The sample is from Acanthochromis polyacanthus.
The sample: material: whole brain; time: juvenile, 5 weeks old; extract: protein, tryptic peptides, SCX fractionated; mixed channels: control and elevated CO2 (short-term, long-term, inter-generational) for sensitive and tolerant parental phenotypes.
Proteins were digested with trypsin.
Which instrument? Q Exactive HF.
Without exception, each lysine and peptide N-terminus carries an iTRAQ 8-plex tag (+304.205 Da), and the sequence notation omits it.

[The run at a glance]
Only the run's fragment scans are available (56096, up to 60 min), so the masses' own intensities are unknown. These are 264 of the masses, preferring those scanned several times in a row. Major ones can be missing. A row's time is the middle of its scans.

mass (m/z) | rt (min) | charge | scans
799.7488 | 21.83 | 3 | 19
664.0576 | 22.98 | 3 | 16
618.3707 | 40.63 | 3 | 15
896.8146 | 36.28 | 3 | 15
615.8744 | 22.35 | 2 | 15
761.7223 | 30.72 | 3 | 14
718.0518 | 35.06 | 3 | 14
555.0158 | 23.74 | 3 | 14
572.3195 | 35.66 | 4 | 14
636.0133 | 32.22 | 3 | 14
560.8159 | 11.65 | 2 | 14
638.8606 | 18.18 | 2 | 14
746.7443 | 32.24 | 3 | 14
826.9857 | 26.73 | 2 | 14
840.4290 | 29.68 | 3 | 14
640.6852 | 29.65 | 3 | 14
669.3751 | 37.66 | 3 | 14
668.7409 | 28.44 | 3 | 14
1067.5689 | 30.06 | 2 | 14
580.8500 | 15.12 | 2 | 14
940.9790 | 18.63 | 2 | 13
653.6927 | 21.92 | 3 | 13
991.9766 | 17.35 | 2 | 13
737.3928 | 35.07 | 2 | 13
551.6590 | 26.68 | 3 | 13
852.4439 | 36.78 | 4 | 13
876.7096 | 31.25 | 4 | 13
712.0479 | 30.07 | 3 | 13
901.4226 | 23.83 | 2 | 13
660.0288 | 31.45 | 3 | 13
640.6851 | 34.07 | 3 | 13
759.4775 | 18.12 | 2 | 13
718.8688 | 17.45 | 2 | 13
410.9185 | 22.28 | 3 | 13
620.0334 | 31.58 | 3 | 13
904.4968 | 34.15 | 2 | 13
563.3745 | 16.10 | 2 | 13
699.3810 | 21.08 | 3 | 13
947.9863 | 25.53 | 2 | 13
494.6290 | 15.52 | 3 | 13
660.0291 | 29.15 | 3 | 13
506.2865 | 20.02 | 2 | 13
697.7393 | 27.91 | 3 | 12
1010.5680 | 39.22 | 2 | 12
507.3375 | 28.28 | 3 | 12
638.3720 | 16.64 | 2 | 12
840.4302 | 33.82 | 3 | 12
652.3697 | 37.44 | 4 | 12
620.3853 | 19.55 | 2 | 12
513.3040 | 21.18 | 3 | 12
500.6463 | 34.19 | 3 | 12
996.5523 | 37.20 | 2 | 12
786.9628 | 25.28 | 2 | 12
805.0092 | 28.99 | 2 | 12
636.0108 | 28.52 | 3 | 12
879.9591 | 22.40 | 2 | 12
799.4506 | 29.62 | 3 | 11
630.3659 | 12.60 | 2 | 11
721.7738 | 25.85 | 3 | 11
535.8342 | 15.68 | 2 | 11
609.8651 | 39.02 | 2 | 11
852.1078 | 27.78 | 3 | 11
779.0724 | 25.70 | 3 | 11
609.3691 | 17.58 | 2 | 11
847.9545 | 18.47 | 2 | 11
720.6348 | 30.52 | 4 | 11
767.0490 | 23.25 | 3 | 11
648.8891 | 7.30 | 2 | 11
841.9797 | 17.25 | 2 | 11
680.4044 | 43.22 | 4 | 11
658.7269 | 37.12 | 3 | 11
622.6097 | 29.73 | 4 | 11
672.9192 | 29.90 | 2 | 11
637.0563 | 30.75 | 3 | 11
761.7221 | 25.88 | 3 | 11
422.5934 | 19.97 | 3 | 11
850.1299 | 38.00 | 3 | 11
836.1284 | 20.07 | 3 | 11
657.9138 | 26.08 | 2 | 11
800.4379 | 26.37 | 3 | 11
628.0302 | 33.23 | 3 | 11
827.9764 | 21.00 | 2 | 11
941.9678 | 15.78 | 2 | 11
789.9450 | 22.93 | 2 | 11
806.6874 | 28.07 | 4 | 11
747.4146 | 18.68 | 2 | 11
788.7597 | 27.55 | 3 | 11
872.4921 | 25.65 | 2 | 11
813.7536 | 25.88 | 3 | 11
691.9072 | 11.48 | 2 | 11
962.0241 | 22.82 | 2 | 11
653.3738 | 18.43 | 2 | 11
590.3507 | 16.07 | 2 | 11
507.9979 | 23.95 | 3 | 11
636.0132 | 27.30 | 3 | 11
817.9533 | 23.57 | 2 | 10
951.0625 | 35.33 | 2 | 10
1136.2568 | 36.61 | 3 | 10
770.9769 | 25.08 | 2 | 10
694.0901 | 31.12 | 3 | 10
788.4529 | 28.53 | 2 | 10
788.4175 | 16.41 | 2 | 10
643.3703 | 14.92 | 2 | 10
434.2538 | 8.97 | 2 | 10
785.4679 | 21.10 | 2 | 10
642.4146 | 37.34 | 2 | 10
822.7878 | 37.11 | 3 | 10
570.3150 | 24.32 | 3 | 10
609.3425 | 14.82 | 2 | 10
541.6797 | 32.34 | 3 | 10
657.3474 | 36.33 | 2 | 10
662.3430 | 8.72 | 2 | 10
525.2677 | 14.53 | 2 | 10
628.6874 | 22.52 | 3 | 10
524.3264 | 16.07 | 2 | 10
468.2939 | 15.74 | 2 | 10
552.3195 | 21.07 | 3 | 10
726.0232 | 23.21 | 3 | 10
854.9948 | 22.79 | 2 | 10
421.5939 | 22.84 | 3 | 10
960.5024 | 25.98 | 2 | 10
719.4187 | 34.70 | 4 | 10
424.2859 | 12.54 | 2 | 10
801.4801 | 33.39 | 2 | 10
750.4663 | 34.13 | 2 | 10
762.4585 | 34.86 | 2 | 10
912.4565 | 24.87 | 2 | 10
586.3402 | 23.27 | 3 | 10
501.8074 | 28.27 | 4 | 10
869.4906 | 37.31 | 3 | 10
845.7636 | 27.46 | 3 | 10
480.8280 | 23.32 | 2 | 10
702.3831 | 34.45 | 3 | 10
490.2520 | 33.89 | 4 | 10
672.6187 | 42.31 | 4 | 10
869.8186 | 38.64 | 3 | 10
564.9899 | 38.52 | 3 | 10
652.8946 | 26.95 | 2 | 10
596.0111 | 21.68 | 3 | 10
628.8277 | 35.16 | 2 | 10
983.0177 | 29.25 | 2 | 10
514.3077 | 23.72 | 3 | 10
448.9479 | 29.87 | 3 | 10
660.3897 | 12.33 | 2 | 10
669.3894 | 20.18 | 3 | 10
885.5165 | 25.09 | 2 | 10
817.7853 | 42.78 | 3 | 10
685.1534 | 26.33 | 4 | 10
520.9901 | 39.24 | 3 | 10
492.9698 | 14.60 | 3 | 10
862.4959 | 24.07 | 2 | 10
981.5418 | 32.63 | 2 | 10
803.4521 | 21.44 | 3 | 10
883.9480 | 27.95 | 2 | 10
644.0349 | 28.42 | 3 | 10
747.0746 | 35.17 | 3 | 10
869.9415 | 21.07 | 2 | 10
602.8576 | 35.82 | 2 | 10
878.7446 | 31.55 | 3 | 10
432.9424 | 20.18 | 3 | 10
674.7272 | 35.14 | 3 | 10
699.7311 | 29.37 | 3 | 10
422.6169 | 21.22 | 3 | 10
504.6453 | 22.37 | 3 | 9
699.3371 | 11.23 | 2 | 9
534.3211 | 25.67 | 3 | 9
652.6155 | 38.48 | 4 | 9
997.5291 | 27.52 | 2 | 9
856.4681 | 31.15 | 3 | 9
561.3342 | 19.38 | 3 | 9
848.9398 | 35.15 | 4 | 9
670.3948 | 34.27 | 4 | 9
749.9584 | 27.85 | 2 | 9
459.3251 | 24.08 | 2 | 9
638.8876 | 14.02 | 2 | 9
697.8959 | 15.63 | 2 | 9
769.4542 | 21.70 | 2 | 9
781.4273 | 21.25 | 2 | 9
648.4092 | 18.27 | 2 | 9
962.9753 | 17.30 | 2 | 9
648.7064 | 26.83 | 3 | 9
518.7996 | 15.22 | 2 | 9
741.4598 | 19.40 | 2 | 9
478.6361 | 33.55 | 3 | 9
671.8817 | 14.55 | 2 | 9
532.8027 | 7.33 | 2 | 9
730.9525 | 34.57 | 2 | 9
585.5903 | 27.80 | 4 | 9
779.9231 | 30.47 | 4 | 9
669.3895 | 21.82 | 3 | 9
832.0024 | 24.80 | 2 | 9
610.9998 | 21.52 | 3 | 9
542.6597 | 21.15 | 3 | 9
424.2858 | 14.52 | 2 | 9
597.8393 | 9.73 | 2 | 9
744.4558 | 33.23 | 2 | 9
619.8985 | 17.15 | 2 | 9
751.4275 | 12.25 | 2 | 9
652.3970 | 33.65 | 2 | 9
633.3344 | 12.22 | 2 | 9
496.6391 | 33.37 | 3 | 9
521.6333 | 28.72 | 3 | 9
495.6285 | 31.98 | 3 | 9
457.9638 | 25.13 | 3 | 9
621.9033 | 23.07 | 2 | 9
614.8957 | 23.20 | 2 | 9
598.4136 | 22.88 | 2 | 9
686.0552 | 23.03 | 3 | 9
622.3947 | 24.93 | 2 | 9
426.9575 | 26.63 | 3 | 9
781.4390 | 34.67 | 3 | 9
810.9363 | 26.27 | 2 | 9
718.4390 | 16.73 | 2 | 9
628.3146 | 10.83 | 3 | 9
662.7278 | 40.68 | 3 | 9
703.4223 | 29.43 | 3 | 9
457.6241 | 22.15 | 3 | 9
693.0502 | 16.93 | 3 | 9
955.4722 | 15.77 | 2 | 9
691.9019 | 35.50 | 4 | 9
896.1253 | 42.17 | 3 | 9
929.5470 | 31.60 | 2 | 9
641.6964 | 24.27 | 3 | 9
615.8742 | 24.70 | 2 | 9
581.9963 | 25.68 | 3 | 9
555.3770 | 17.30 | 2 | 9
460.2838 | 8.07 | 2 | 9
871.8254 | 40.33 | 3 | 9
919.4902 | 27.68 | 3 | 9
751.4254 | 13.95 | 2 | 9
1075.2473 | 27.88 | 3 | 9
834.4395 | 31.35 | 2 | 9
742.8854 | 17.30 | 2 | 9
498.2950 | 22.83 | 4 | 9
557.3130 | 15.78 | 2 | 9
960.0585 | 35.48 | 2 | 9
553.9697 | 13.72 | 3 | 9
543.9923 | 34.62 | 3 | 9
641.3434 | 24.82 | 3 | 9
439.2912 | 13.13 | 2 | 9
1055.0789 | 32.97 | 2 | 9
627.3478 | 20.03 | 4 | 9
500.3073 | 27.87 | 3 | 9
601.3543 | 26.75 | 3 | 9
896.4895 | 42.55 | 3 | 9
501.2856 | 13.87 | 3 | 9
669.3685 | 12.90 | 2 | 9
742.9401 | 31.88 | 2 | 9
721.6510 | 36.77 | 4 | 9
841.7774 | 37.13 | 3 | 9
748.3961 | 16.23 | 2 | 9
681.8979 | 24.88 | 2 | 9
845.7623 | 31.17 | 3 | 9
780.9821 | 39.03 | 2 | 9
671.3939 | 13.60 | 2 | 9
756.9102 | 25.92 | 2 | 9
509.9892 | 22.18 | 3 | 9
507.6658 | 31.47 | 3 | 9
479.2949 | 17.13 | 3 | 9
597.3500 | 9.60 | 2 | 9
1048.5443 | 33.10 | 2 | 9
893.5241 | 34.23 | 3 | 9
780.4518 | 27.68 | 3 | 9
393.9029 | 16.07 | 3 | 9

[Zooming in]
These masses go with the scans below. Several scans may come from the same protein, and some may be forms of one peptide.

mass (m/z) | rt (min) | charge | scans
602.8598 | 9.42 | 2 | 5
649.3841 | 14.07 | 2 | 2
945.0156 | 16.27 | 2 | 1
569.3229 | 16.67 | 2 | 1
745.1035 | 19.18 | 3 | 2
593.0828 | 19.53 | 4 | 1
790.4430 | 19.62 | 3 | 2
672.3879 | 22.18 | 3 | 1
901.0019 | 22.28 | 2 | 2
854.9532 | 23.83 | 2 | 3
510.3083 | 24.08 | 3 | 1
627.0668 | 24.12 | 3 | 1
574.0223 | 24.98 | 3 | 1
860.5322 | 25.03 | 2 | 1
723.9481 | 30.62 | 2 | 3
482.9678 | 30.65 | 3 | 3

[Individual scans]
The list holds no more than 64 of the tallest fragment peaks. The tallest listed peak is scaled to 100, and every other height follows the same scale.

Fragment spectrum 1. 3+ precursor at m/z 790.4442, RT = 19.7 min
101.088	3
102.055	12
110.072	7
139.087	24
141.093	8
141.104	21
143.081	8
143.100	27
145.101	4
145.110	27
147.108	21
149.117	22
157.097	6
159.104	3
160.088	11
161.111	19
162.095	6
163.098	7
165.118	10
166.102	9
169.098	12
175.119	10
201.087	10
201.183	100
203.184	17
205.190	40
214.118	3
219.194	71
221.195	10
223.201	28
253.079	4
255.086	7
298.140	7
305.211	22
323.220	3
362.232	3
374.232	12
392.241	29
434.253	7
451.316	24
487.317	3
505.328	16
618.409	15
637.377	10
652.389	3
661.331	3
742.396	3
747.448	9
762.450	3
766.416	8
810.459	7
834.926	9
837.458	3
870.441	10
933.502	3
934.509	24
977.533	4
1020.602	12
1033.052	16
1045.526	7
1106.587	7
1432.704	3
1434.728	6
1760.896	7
Interpretation: SLLETEESRPIGTGGSK
Chance of being right: 0.90
Also possible: none found
Peak identities: y1+ = 451.316 | y4+ = 652.389 | y6+ = 810.459 | y8+ = 1020.602 | b1+ = 392.241 | b2+ = 505.328 | b3+ = 618.409 | b4+ = 747.448 | b6+ = 977.533 | b7+ = 1106.587 | b2-H2O+ = 487.317 | imm. E = 102.055 | intact tag = 305.211
Probably mixed in: KESEEAAEEGAAAAAAEPAEGEK, charge 4, m/z 790.16; its peaks: y3+ = 637.377 | y4+ = 766.416 | y5+ = 837.458 | y6+ = 934.509

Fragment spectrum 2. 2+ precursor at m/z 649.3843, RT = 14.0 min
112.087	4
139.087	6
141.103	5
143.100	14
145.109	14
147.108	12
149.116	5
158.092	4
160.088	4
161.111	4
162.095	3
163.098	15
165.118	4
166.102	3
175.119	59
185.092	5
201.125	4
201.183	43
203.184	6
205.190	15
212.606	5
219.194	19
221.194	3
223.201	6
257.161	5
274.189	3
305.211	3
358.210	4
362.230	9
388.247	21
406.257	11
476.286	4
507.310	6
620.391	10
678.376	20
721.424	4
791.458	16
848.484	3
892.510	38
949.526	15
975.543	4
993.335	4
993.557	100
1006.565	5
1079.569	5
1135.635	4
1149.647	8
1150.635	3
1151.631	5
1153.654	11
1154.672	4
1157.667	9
Interpretation: TTITTTTVR
Chance of being right: 0.99
Also possible: none found
Peak identities: y1+ = 175.119 | y2+ = 274.189 | y4+ = 476.286 | y6+ = 678.376 | y7+ = 791.458 | y8+ = 892.510 | b1+ = 406.257 | b2+ = 507.310 | b3+ = 620.391 | y1-NH3+ = 158.092 | y2-NH3+ = 257.161 | y3-NH3+ = 358.210 | b7-H2O+ = 1006.565 | imm. R-NH3 = 112.087 | intact tag = 305.211

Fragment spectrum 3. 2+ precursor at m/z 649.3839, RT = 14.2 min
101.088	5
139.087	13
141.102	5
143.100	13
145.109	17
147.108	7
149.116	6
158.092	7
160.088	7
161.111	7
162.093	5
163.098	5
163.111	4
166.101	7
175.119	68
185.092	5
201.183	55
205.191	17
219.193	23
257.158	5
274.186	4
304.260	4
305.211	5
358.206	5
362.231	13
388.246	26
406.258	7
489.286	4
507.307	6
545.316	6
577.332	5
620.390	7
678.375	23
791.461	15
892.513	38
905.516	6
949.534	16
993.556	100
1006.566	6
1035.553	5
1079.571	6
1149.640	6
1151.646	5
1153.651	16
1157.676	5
The same precursor as scan 2 and at about the same time. The peaks in common include that scan's b1+, b2+, b3+, y1+, y2+, y6+, y7+ and y8+.
Interpretation: TTITTTTVR
Chance of being right: 0.99
Also possible: none found
Peak identities: y1+ = 175.119 | y2+ = 274.186 | y5+ = 577.332 | y6+ = 678.375 | y7+ = 791.461 | y8+ = 892.513 | b1+ = 406.258 | b2+ = 507.307 | b3+ = 620.390 | y1-NH3+ = 158.092 | y2-NH3+ = 257.158 | y3-NH3+ = 358.206 | b6-H2O+ = 905.516 | b7-H2O+ = 1006.566 | intact tag = 305.211

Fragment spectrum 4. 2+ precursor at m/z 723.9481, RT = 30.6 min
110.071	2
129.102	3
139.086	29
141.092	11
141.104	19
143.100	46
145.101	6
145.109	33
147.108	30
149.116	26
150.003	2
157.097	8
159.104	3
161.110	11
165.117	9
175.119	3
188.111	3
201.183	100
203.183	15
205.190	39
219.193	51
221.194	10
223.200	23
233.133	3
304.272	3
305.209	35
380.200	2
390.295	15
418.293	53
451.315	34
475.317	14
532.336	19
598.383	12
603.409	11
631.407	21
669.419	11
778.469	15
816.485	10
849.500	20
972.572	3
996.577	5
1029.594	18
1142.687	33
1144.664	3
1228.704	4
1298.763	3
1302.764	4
Interpretation: IGGVFAFK
Chance of being right: 0.99
Also possible: none found
Peak identities: y1+ = 451.315 | y2+ = 598.383 | y3+ = 669.419 | y4+ = 816.485 | y6+ = 972.572 | y7+ = 1029.594 | b1+ = 418.293 | b2+ = 475.317 | b3+ = 532.336 | b4+ = 631.407 | b5+ = 778.469 | b6+ = 849.500 | b7+ = 996.577 | a1+ = 390.295 | a4+ = 603.409 | intact tag = 305.209

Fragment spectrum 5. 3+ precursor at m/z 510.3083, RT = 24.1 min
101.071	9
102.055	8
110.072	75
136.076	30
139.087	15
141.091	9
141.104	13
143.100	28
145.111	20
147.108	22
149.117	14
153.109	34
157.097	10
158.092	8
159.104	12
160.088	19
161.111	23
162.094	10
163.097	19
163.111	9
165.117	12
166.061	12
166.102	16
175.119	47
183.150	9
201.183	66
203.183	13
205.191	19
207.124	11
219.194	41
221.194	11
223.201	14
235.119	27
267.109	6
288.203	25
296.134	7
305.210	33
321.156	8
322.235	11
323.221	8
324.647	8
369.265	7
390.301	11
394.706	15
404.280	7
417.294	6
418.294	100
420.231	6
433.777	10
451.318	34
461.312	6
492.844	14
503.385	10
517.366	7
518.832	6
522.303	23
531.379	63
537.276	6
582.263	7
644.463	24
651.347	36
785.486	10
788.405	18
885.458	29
Interpretation: LLLPHEAIYR
Chance of being right: 0.99
Also possible: none found
Peak identities: y1+ = 175.119 | y4+ = 522.303 | y5+ = 651.347 | y6+ = 788.405 | y6++ = 394.706 | y7+ = 885.458 | b1+ = 418.294 | b2+ = 531.379 | b3+ = 644.463 | y1-NH3+ = 158.092 | y2-NH3+ = 321.156 | a1+ = 390.301 | a2+ = 503.385 | imm. E = 102.055 | imm. H = 110.072 | imm. Y = 136.076 | intact tag = 305.210

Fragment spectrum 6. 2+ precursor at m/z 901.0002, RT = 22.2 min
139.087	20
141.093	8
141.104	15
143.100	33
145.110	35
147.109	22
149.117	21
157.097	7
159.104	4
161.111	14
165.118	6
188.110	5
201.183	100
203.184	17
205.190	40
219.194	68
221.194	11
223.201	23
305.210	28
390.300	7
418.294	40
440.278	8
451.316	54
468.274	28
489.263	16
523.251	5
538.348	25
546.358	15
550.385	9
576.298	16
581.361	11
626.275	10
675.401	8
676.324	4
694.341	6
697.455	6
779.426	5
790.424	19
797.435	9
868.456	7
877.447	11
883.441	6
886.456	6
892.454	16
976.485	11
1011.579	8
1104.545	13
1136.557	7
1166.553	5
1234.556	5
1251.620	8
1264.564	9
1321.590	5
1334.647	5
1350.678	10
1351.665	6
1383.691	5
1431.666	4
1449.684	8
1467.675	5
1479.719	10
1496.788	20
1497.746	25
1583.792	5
Interpretation: LQEDGEQFVK
Chance of being right: 0.99
Also possible: none found
Peak identities: y1+ = 451.316 | y2+ = 550.385 | y3+ = 697.455 | y6+ = 1011.579 | y9+ = 1383.691 | b1+ = 418.294 | b2+ = 546.358 | b3+ = 675.401 | b4+ = 790.424 | b6+ = 976.485 | b7+ = 1104.545 | b8+ = 1251.620 | b9+ = 1350.678 | a1+ = 390.300 | intact tag = 305.210

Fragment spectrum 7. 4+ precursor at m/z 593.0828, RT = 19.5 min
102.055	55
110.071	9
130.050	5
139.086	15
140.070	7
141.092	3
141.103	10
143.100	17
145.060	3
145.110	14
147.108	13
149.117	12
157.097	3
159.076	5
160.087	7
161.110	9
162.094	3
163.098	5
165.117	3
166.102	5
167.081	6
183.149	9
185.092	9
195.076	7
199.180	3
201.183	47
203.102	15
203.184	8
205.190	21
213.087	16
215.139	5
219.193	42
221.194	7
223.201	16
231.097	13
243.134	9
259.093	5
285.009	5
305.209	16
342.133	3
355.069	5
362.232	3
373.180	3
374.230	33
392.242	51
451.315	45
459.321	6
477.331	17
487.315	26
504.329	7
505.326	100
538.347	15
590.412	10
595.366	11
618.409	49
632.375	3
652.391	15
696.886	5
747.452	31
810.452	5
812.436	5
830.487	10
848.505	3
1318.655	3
Same neutral mass as scan 1, in a different charge state and at about the same time. Shared peaks include that scan's b1+, b2+, b3+, b4+, y1+, y4+ and y6+.
Interpretation: SLLETEESRPIGTGGSK
Chance of being right: 0.99
Also possible: none found
Peak identities: y1+ = 451.315 | y2+ = 538.347 | y3+ = 595.366 | y4+ = 652.391 | y6+ = 810.452 | y11++ = 696.886 | b1+ = 392.242 | b2+ = 505.326 | b3+ = 618.409 | b4+ = 747.452 | b5+ = 848.505 | b2-H2O+ = 487.315 | b5-H2O+ = 830.487 | a2+ = 477.331 | a3+ = 590.412 | internal-GS = 145.060 | internal-GT = 159.076 | internal-ET-CO = 203.102 | internal-ET-H2O = 213.087 | internal-LE-CO = 215.139 | internal-ET = 231.097 | internal-LE = 243.134 | internal-EE = 259.093 | internal-ESR = 373.180 | imm. E = 102.055 | intact tag = 305.209

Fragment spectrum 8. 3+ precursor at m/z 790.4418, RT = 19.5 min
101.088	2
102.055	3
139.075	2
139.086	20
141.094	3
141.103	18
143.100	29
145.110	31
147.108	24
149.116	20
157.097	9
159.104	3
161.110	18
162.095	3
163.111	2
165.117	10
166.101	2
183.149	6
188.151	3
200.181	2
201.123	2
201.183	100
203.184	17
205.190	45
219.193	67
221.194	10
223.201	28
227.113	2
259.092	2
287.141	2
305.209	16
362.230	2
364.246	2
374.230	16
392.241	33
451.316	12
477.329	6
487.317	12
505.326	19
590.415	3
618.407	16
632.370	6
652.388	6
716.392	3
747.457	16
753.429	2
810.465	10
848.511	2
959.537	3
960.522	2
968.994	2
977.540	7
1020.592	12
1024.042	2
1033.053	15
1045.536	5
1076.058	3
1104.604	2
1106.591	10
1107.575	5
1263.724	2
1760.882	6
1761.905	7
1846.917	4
The same neutral mass as scan 7, in a different charge state and at about the same time. Shared peaks include that scan's b1+, b2+, b3+, b4+, b5+, y1+, y4+ and y6+.
Interpretation: SLLETEESRPIGTGGSK
Chance of being right: 0.99
Also possible: none found
Peak identities: y1+ = 451.316 | y4+ = 652.388 | y5+ = 753.429 | y6+ = 810.465 | y8+ = 1020.592 | y10+ = 1263.724 | y10++ = 632.370 | b1+ = 392.241 | b2+ = 505.326 | b3+ = 618.407 | b4+ = 747.457 | b5+ = 848.511 | b6+ = 977.540 | b7+ = 1106.591 | b2-H2O+ = 487.317 | b6-H2O+ = 959.537 | a1+ = 364.246 | a2+ = 477.329 | a3+ = 590.415 | imm. E = 102.055 | intact tag = 305.209

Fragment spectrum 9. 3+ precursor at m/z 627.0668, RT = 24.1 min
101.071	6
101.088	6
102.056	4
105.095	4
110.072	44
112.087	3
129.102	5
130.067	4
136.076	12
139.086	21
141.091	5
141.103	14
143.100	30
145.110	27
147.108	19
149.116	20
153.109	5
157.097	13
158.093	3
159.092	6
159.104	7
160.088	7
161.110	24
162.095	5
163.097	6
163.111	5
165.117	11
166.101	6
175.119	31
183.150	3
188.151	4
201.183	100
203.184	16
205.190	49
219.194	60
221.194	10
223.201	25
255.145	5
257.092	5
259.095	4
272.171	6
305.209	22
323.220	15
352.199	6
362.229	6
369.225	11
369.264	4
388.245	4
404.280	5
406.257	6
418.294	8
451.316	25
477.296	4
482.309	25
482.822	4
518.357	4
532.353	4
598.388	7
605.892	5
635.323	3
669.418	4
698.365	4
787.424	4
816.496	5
Relative to scan 4, this peptide measures about 432.30 Da heavier. Shared peaks include that scan's y1+, y2+, y3+ and y4+.
Interpretation: KIGGVFAFK
Chance of being right: 0.90
Also possible: none found
Peak identities: y1+ = 451.316 | y2+ = 598.388 | y3+ = 669.418 | y4+ = 816.496 | b1++ = 369.264 | b4++ = 482.822 | b5++ = 532.353 | b6++ = 605.892 | intact tag = 305.209

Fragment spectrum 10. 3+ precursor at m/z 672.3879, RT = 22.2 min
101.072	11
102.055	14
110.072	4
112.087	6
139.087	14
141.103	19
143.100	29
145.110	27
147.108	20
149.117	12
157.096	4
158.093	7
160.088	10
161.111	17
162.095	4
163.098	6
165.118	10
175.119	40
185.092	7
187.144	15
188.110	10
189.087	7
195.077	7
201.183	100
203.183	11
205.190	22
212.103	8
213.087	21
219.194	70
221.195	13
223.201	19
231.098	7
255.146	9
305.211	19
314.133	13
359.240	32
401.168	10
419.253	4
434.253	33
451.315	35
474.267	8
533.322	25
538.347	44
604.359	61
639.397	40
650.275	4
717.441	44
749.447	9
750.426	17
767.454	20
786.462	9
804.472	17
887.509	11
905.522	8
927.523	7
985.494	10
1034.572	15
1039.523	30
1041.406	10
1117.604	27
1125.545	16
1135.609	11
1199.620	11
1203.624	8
Interpretation: EVAISTETIQTSK
Chance of being right: 0.99
Also possible: none found
Peak identities: y1+ = 451.315 | y2+ = 538.347 | y3+ = 639.397 | y4+ = 767.454 | b1+ = 434.253 | b2+ = 533.322 | b3+ = 604.359 | b4+ = 717.441 | b5+ = 804.472 | b6+ = 905.522 | b7+ = 1034.572 | b8+ = 1135.609 | y4-H2O+ = 749.447 | y4-NH3+ = 750.426 | b5-H2O+ = 786.462 | b6-H2O+ = 887.509 | b8-H2O+ = 1117.604 | imm. Q = 101.072 | imm. E = 102.055 | intact tag = 305.211

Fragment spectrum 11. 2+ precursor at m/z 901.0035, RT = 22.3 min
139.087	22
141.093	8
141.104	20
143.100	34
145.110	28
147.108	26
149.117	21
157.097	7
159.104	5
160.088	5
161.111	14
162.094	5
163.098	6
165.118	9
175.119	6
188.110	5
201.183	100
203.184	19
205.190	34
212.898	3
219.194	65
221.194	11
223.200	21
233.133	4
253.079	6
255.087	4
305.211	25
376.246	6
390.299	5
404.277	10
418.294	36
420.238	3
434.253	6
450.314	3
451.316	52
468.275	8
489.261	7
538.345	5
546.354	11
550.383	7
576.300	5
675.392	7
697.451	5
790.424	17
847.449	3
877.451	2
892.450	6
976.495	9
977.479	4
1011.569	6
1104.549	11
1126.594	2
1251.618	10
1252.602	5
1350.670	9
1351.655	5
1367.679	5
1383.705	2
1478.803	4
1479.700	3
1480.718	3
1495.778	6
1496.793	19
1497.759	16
Same precursor as scan 6 and at about the same time. The peaks in common include that scan's b7+, b8+, b9+, y1+, y2+, y3+, y6+ and y9+.
Interpretation: LQEDGEQFVK
Chance of being right: 0.99
Also possible: none found
Peak identities: y1+ = 451.316 | y2+ = 550.383 | y3+ = 697.451 | y6+ = 1011.569 | y7+ = 1126.594 | y9+ = 1383.705 | b1+ = 418.294 | b2+ = 546.354 | b3+ = 675.392 | b4+ = 790.424 | b5+ = 847.449 | b6+ = 976.495 | b7+ = 1104.549 | b8+ = 1251.618 | b9+ = 1350.670 | a1+ = 390.299 | intact tag = 305.211

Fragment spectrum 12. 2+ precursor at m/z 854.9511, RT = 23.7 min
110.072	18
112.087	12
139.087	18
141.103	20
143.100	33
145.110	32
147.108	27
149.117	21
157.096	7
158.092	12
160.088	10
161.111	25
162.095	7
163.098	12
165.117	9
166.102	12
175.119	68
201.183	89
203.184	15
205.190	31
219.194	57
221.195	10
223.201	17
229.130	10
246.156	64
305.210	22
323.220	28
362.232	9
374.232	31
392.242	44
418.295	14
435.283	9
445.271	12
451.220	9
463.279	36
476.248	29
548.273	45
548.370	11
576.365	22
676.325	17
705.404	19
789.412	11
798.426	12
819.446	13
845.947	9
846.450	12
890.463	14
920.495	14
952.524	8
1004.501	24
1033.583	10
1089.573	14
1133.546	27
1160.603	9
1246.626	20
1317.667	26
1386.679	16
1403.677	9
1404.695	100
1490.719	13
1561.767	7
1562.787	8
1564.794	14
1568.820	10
Interpretation: SALENTIAETEAR
Chance of being right: 0.99
Also possible: none found
Peak identities: y1+ = 175.119 | y2+ = 246.156 | y4+ = 476.248 | y6+ = 676.325 | y7+ = 789.412 | y8+ = 890.463 | y9+ = 1004.501 | y10+ = 1133.546 | y11+ = 1246.626 | y12+ = 1317.667 | b1+ = 392.242 | b2+ = 463.279 | b3+ = 576.365 | b4+ = 705.404 | b5+ = 819.446 | b6+ = 920.495 | b7+ = 1033.583 | y1-NH3+ = 158.092 | y2-NH3+ = 229.130 | b2-H2O+ = 445.271 | a2+ = 435.283 | a3+ = 548.370 | p-H2O++ = 845.947 | p-NH3++ = 846.450 | imm. R-NH3 = 112.087 | intact tag = 305.210

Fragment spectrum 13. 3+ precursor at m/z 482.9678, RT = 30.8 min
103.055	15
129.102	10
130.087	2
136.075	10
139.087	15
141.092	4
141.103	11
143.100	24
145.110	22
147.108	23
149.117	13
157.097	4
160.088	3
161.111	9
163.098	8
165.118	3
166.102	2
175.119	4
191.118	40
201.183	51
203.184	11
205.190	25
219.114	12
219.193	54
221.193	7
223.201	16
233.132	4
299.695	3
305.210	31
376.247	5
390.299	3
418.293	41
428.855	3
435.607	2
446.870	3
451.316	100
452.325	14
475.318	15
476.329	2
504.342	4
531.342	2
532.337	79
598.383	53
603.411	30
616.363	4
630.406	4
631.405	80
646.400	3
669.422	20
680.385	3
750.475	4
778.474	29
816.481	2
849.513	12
The same neutral mass as scan 4, in a different charge state and at about the same time. The peaks in common include scan 4's b3+, b4+, b5+, b6+, y1+, y2+, y3+ and y4+.
Interpretation: IGGVFAFK
Chance of being right: 0.99
Also possible: none found
Peak identities: y1+ = 451.316 | y2+ = 598.383 | y2++ = 299.695 | y3+ = 669.422 | y4+ = 816.481 | b1+ = 418.293 | b2+ = 475.318 | b3+ = 532.337 | b4+ = 631.405 | b5+ = 778.474 | b6+ = 849.513 | a1+ = 390.299 | a3+ = 504.342 | a4+ = 603.411 | a5+ = 750.475 | internal-GV-CO = 129.102 | internal-GV = 157.097 | internal-FA-CO = 191.118 | internal-FA = 219.114 | intact tag = 305.210

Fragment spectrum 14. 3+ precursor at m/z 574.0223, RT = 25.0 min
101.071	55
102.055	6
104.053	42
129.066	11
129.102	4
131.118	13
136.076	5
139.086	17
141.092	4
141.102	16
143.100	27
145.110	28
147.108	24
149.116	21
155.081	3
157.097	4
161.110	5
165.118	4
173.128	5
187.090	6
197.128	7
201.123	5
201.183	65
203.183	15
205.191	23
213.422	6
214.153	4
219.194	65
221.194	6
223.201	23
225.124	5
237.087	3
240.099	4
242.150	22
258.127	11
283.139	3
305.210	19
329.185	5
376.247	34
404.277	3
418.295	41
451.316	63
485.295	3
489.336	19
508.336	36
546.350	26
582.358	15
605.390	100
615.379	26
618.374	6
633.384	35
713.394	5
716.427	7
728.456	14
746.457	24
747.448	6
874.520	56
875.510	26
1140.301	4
Interpretation: LQSLQLQPGK
Chance of being right: 0.99
Also possible: none found
Peak identities: y1+ = 451.316 | y2+ = 508.336 | y3+ = 605.390 | b1+ = 418.295 | b2+ = 546.350 | b3+ = 633.384 | b4+ = 746.457 | b5+ = 874.520 | y4-NH3+ = 716.427 | b3-H2O+ = 615.379 | b4-H2O+ = 728.456 | internal-QPG = 283.139 | imm. Q = 101.071 | intact tag = 305.210

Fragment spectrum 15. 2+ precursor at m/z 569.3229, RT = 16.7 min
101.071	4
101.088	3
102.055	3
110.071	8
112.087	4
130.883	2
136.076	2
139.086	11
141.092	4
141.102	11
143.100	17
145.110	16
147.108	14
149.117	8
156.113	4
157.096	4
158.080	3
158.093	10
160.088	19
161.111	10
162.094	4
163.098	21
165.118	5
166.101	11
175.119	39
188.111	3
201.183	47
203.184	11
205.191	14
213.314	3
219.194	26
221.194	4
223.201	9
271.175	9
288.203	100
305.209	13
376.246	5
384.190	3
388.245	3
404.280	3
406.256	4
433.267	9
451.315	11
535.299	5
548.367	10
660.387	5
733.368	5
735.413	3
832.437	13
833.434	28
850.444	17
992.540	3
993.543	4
Interpretation: TEISDLR
Chance of being right: 0.95
Also possible: none found
Peak identities: y1+ = 175.119 | y2+ = 288.203 | b1+ = 406.256 | b2+ = 535.299 | b4+ = 735.413 | b5+ = 850.444 | y1-NH3+ = 158.093 | y2-NH3+ = 271.175 | b5-H2O+ = 832.437 | imm. E = 102.055 | imm. R-NH3 = 112.087 | intact tag = 305.209

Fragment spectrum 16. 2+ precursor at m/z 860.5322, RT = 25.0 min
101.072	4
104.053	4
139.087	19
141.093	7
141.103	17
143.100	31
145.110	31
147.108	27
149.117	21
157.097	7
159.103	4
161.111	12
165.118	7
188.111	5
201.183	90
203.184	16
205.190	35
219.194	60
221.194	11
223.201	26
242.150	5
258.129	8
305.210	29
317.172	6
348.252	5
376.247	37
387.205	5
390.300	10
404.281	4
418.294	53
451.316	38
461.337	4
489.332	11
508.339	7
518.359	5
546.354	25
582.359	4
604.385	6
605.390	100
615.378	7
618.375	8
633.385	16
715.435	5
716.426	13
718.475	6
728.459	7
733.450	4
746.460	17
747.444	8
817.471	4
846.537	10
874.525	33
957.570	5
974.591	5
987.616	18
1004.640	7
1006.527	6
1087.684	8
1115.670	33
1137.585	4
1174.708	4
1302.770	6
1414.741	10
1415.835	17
Same neutral mass as scan 14, in a different charge state and at about the same time. Shared peaks include that scan's b1+, b2+, b3+, b4+, b5+, y1+, y2+ and y3+.
Interpretation: LQSLQLQPGK
Chance of being right: 0.99
Also possible: none found
Peak identities: y1+ = 451.316 | y2+ = 508.339 | y3+ = 605.390 | y4+ = 733.450 | y5+ = 846.537 | y6+ = 974.591 | y7+ = 1087.684 | y8+ = 1174.708 | y9+ = 1302.770 | b1+ = 418.294 | b2+ = 546.354 | b3+ = 633.385 | b4+ = 746.460 | b5+ = 874.525 | b6+ = 987.616 | b7+ = 1115.670 | y4-H2O+ = 715.435 | y4-NH3+ = 716.426 | y6-NH3+ = 957.570 | b3-H2O+ = 615.378 | b4-H2O+ = 728.459 | a1+ = 390.300 | a2+ = 518.359 | a4+ = 718.475 | internal-LQ = 242.150 | imm. Q = 101.072 | intact tag = 305.210

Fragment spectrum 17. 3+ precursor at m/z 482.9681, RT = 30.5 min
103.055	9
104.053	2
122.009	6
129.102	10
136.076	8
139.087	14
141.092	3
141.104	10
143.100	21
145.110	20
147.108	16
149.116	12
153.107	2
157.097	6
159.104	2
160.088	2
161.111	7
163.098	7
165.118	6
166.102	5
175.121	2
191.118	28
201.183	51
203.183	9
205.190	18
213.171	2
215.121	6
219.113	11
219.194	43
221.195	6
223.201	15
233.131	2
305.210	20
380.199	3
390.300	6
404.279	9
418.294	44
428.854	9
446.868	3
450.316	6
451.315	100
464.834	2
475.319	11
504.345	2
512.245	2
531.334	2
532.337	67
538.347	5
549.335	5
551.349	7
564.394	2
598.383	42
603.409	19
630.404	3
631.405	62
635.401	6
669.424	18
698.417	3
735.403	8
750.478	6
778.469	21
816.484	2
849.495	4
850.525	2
The same neutral mass as scan 4, at another charge and at about the same time. The peaks in common include that scan's b2+, b3+, b4+, b5+, y1+, y2+, y3+ and y4+.
Interpretation: IGGVFAFK
Chance of being right: 0.99
Also possible: none found
Peak identities: y1+ = 451.315 | y2+ = 598.383 | y3+ = 669.424 | y4+ = 816.484 | b1+ = 418.294 | b2+ = 475.319 | b3+ = 532.337 | b4+ = 631.405 | b5+ = 778.469 | a1+ = 390.300 | a3+ = 504.345 | a4+ = 603.409 | a5+ = 750.478 | internal-GV-CO = 129.102 | internal-GV = 157.097 | internal-FA-CO = 191.118 | internal-FA = 219.113 | intact tag = 305.210

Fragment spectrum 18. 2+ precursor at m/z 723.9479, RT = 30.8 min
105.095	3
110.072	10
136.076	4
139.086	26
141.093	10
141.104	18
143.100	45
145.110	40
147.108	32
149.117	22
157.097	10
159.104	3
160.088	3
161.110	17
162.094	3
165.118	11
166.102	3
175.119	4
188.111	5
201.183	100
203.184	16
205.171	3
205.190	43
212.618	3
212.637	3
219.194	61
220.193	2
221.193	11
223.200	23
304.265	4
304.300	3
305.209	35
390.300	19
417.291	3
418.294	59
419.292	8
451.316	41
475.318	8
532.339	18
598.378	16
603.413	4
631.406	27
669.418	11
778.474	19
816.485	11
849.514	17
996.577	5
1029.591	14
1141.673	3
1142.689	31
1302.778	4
Same neutral mass as scan 13, in a different charge state and at about the same time. Recurring here: scan 13's b3+, b4+, b5+, b6+, y1+, y2+, y3+ and y4+.
Interpretation: IGGVFAFK
Chance of being right: 0.99
Also possible: none found
Peak identities: y1+ = 451.316 | y2+ = 598.378 | y3+ = 669.418 | y4+ = 816.485 | y7+ = 1029.591 | b1+ = 418.294 | b2+ = 475.318 | b3+ = 532.339 | b4+ = 631.406 | b5+ = 778.474 | b6+ = 849.514 | b7+ = 996.577 | a1+ = 390.300 | a4+ = 603.413 | intact tag = 305.209

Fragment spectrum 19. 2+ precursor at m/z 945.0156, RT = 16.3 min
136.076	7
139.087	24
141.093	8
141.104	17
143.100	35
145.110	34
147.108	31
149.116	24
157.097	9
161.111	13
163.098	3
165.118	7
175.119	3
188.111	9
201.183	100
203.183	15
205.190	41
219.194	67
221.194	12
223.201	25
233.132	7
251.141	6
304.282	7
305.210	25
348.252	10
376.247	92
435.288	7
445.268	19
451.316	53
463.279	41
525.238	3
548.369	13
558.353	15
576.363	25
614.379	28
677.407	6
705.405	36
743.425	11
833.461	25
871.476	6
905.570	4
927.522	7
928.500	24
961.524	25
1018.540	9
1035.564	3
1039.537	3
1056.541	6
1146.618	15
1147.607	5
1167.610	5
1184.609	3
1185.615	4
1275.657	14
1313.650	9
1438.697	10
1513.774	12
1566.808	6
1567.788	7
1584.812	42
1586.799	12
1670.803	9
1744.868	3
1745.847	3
Interpretation: ASIEQQGQEYK
Chance of being right: 0.99
Also possible: none found
Peak identities: y1+ = 451.316 | y2+ = 614.379 | y3+ = 743.425 | y4+ = 871.476 | y5+ = 928.500 | y7+ = 1184.609 | y8+ = 1313.650 | y10+ = 1513.774 | b1+ = 376.247 | b2+ = 463.279 | b3+ = 576.363 | b4+ = 705.405 | b5+ = 833.461 | b6+ = 961.524 | b7+ = 1018.540 | b9+ = 1275.657 | b10+ = 1438.697 | y6-NH3+ = 1039.537 | b2-H2O+ = 445.268 | b3-H2O+ = 558.353 | a1+ = 348.252 | a2+ = 435.288 | a3+ = 548.369 | a4+ = 677.407 | imm. Y = 136.076 | intact tag = 305.210 | y7+ M+1 = 1185.615

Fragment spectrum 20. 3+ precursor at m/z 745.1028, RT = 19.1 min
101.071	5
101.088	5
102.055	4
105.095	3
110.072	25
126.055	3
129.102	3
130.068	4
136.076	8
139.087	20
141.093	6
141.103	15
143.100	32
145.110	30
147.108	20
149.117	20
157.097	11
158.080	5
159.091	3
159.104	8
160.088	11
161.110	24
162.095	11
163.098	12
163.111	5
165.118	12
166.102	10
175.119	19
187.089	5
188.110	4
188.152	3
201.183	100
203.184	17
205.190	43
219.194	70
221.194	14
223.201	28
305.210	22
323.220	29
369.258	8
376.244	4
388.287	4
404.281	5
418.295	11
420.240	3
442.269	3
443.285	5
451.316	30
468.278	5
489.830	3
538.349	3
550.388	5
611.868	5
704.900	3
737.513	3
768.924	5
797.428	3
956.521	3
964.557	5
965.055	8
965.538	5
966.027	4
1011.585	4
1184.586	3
Against scan 11, the neutral mass is about 432.29 Da heavier. Recurring here: that scan's y1+, y2+ and y6+.
Interpretation: KLQEDGEQFVK
Chance of being right: 0.90
Also possible: none found
Peak identities: y1+ = 451.316 | y2+ = 550.388 | y6+ = 1011.585 | b1+ = 737.513 | b1++ = 369.258 | b3++ = 489.830 | b5++ = 611.868 | b7++ = 704.900 | b8++ = 768.924 | imm. Q = 101.071 | imm. E = 102.055 | intact tag = 305.210

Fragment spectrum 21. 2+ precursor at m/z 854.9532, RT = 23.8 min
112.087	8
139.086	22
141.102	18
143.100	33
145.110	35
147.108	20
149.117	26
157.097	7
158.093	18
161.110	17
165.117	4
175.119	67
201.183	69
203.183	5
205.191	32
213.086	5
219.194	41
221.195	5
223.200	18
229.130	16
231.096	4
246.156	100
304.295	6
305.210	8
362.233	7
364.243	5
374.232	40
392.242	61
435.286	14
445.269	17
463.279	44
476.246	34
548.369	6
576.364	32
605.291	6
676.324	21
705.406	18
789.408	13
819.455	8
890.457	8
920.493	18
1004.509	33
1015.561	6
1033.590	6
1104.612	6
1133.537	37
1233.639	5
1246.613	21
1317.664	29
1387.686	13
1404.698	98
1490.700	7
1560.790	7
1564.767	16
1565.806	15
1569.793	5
Same precursor as scan 12 and at about the same time. Recurring here: scan 12's y4+, y6+, y7+, y8+, y9+, y10+, y11+ and y12+.
Interpretation: SALENTIAETEAR
Chance of being right: 0.99
Also possible: none found
Peak identities: y1+ = 175.119 | y2+ = 246.156 | y4+ = 476.246 | y5+ = 605.291 | y6+ = 676.324 | y7+ = 789.408 | y8+ = 890.457 | y9+ = 1004.509 | y10+ = 1133.537 | y11+ = 1246.613 | y12+ = 1317.664 | b1+ = 392.242 | b2+ = 463.279 | b3+ = 576.364 | b4+ = 705.406 | b5+ = 819.455 | b6+ = 920.493 | b7+ = 1033.590 | b8+ = 1104.612 | b9+ = 1233.639 | y1-NH3+ = 158.093 | y2-NH3+ = 229.130 | b2-H2O+ = 445.269 | b7-H2O+ = 1015.561 | a1+ = 364.243 | a2+ = 435.286 | a3+ = 548.369 | internal-ET-H2O = 213.086 | internal-ET = 231.096 | imm. R-NH3 = 112.087 | intact tag = 305.210

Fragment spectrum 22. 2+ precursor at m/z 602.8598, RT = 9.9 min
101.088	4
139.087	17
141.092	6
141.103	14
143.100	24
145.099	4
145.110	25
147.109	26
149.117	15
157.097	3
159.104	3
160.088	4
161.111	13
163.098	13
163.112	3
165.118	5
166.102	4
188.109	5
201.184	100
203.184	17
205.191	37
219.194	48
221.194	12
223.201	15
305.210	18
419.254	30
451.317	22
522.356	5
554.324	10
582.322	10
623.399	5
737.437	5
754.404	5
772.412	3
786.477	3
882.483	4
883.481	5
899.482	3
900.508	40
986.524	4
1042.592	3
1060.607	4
Interpretation: no peptide assigned

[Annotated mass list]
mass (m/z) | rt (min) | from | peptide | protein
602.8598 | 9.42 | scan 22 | unassigned | -
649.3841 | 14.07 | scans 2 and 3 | TTITTTTVR | Si:ch211-156l18.7 (A0A3Q1F4C7)
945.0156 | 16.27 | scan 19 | ASIEQQGQEYK | Si:ch211-156l18.7 (A0A3Q1F4C7)
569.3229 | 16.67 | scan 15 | TEISDLR | Si:ch211-156l18.7 (A0A3Q1F4C7)
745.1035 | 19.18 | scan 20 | KLQEDGEQFVK | Sterol carrier protein 2b (A0A3Q1F6F8)
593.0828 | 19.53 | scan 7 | SLLETEESRPIGTGGSK | Si:ch211-156l18.7 (A0A3Q1F4C7)
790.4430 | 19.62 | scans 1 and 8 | SLLETEESRPIGTGGSK | Si:ch211-156l18.7 (A0A3Q1F4C7)
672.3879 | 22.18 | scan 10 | EVAISTETIQTSK | Si:ch211-156l18.7 (A0A3Q1F4C7)
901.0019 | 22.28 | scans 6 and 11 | LQEDGEQFVK | Sterol carrier protein 2b (A0A3Q1F6F8)
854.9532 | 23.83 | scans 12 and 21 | SALENTIAETEAR | Si:ch211-156l18.7 (A0A3Q1F4C7)
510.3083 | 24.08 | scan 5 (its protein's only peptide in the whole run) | LLLPHEAIYR | Olfactory marker protein a (A0A3Q1GJX5) (rests on one peptide)
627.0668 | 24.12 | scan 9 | KIGGVFAFK | Sterol carrier protein 2b (A0A3Q1F6F8)
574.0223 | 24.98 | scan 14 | LQSLQLQPGK | Sterol carrier protein 2b (A0A3Q1F6F8)
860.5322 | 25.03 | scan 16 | LQSLQLQPGK | Sterol carrier protein 2b (A0A3Q1F6F8)
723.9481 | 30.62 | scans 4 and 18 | IGGVFAFK | Sterol carrier protein 2b (A0A3Q1F6F8)
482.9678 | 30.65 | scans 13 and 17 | IGGVFAFK | Sterol carrier protein 2b (A0A3Q1F6F8)

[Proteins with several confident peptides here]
- Scans 1, 2, 3, 7, 8, 10, 12, 15, 19 and 21: 6 peptides of Si:ch211-156l18.7 (A0A3Q1F4C7). These scans cover residues 288-307, 325-337, 361-371 and 389-414 of its 415 residues.
- Scans 4, 6, 9, 11, 13, 14, 16, 17, 18 and 20: 5 peptides of Sterol carrier protein 2b (A0A3Q1F6F8). These scans cover residues 35-54 and 127-136 of its 139 residues.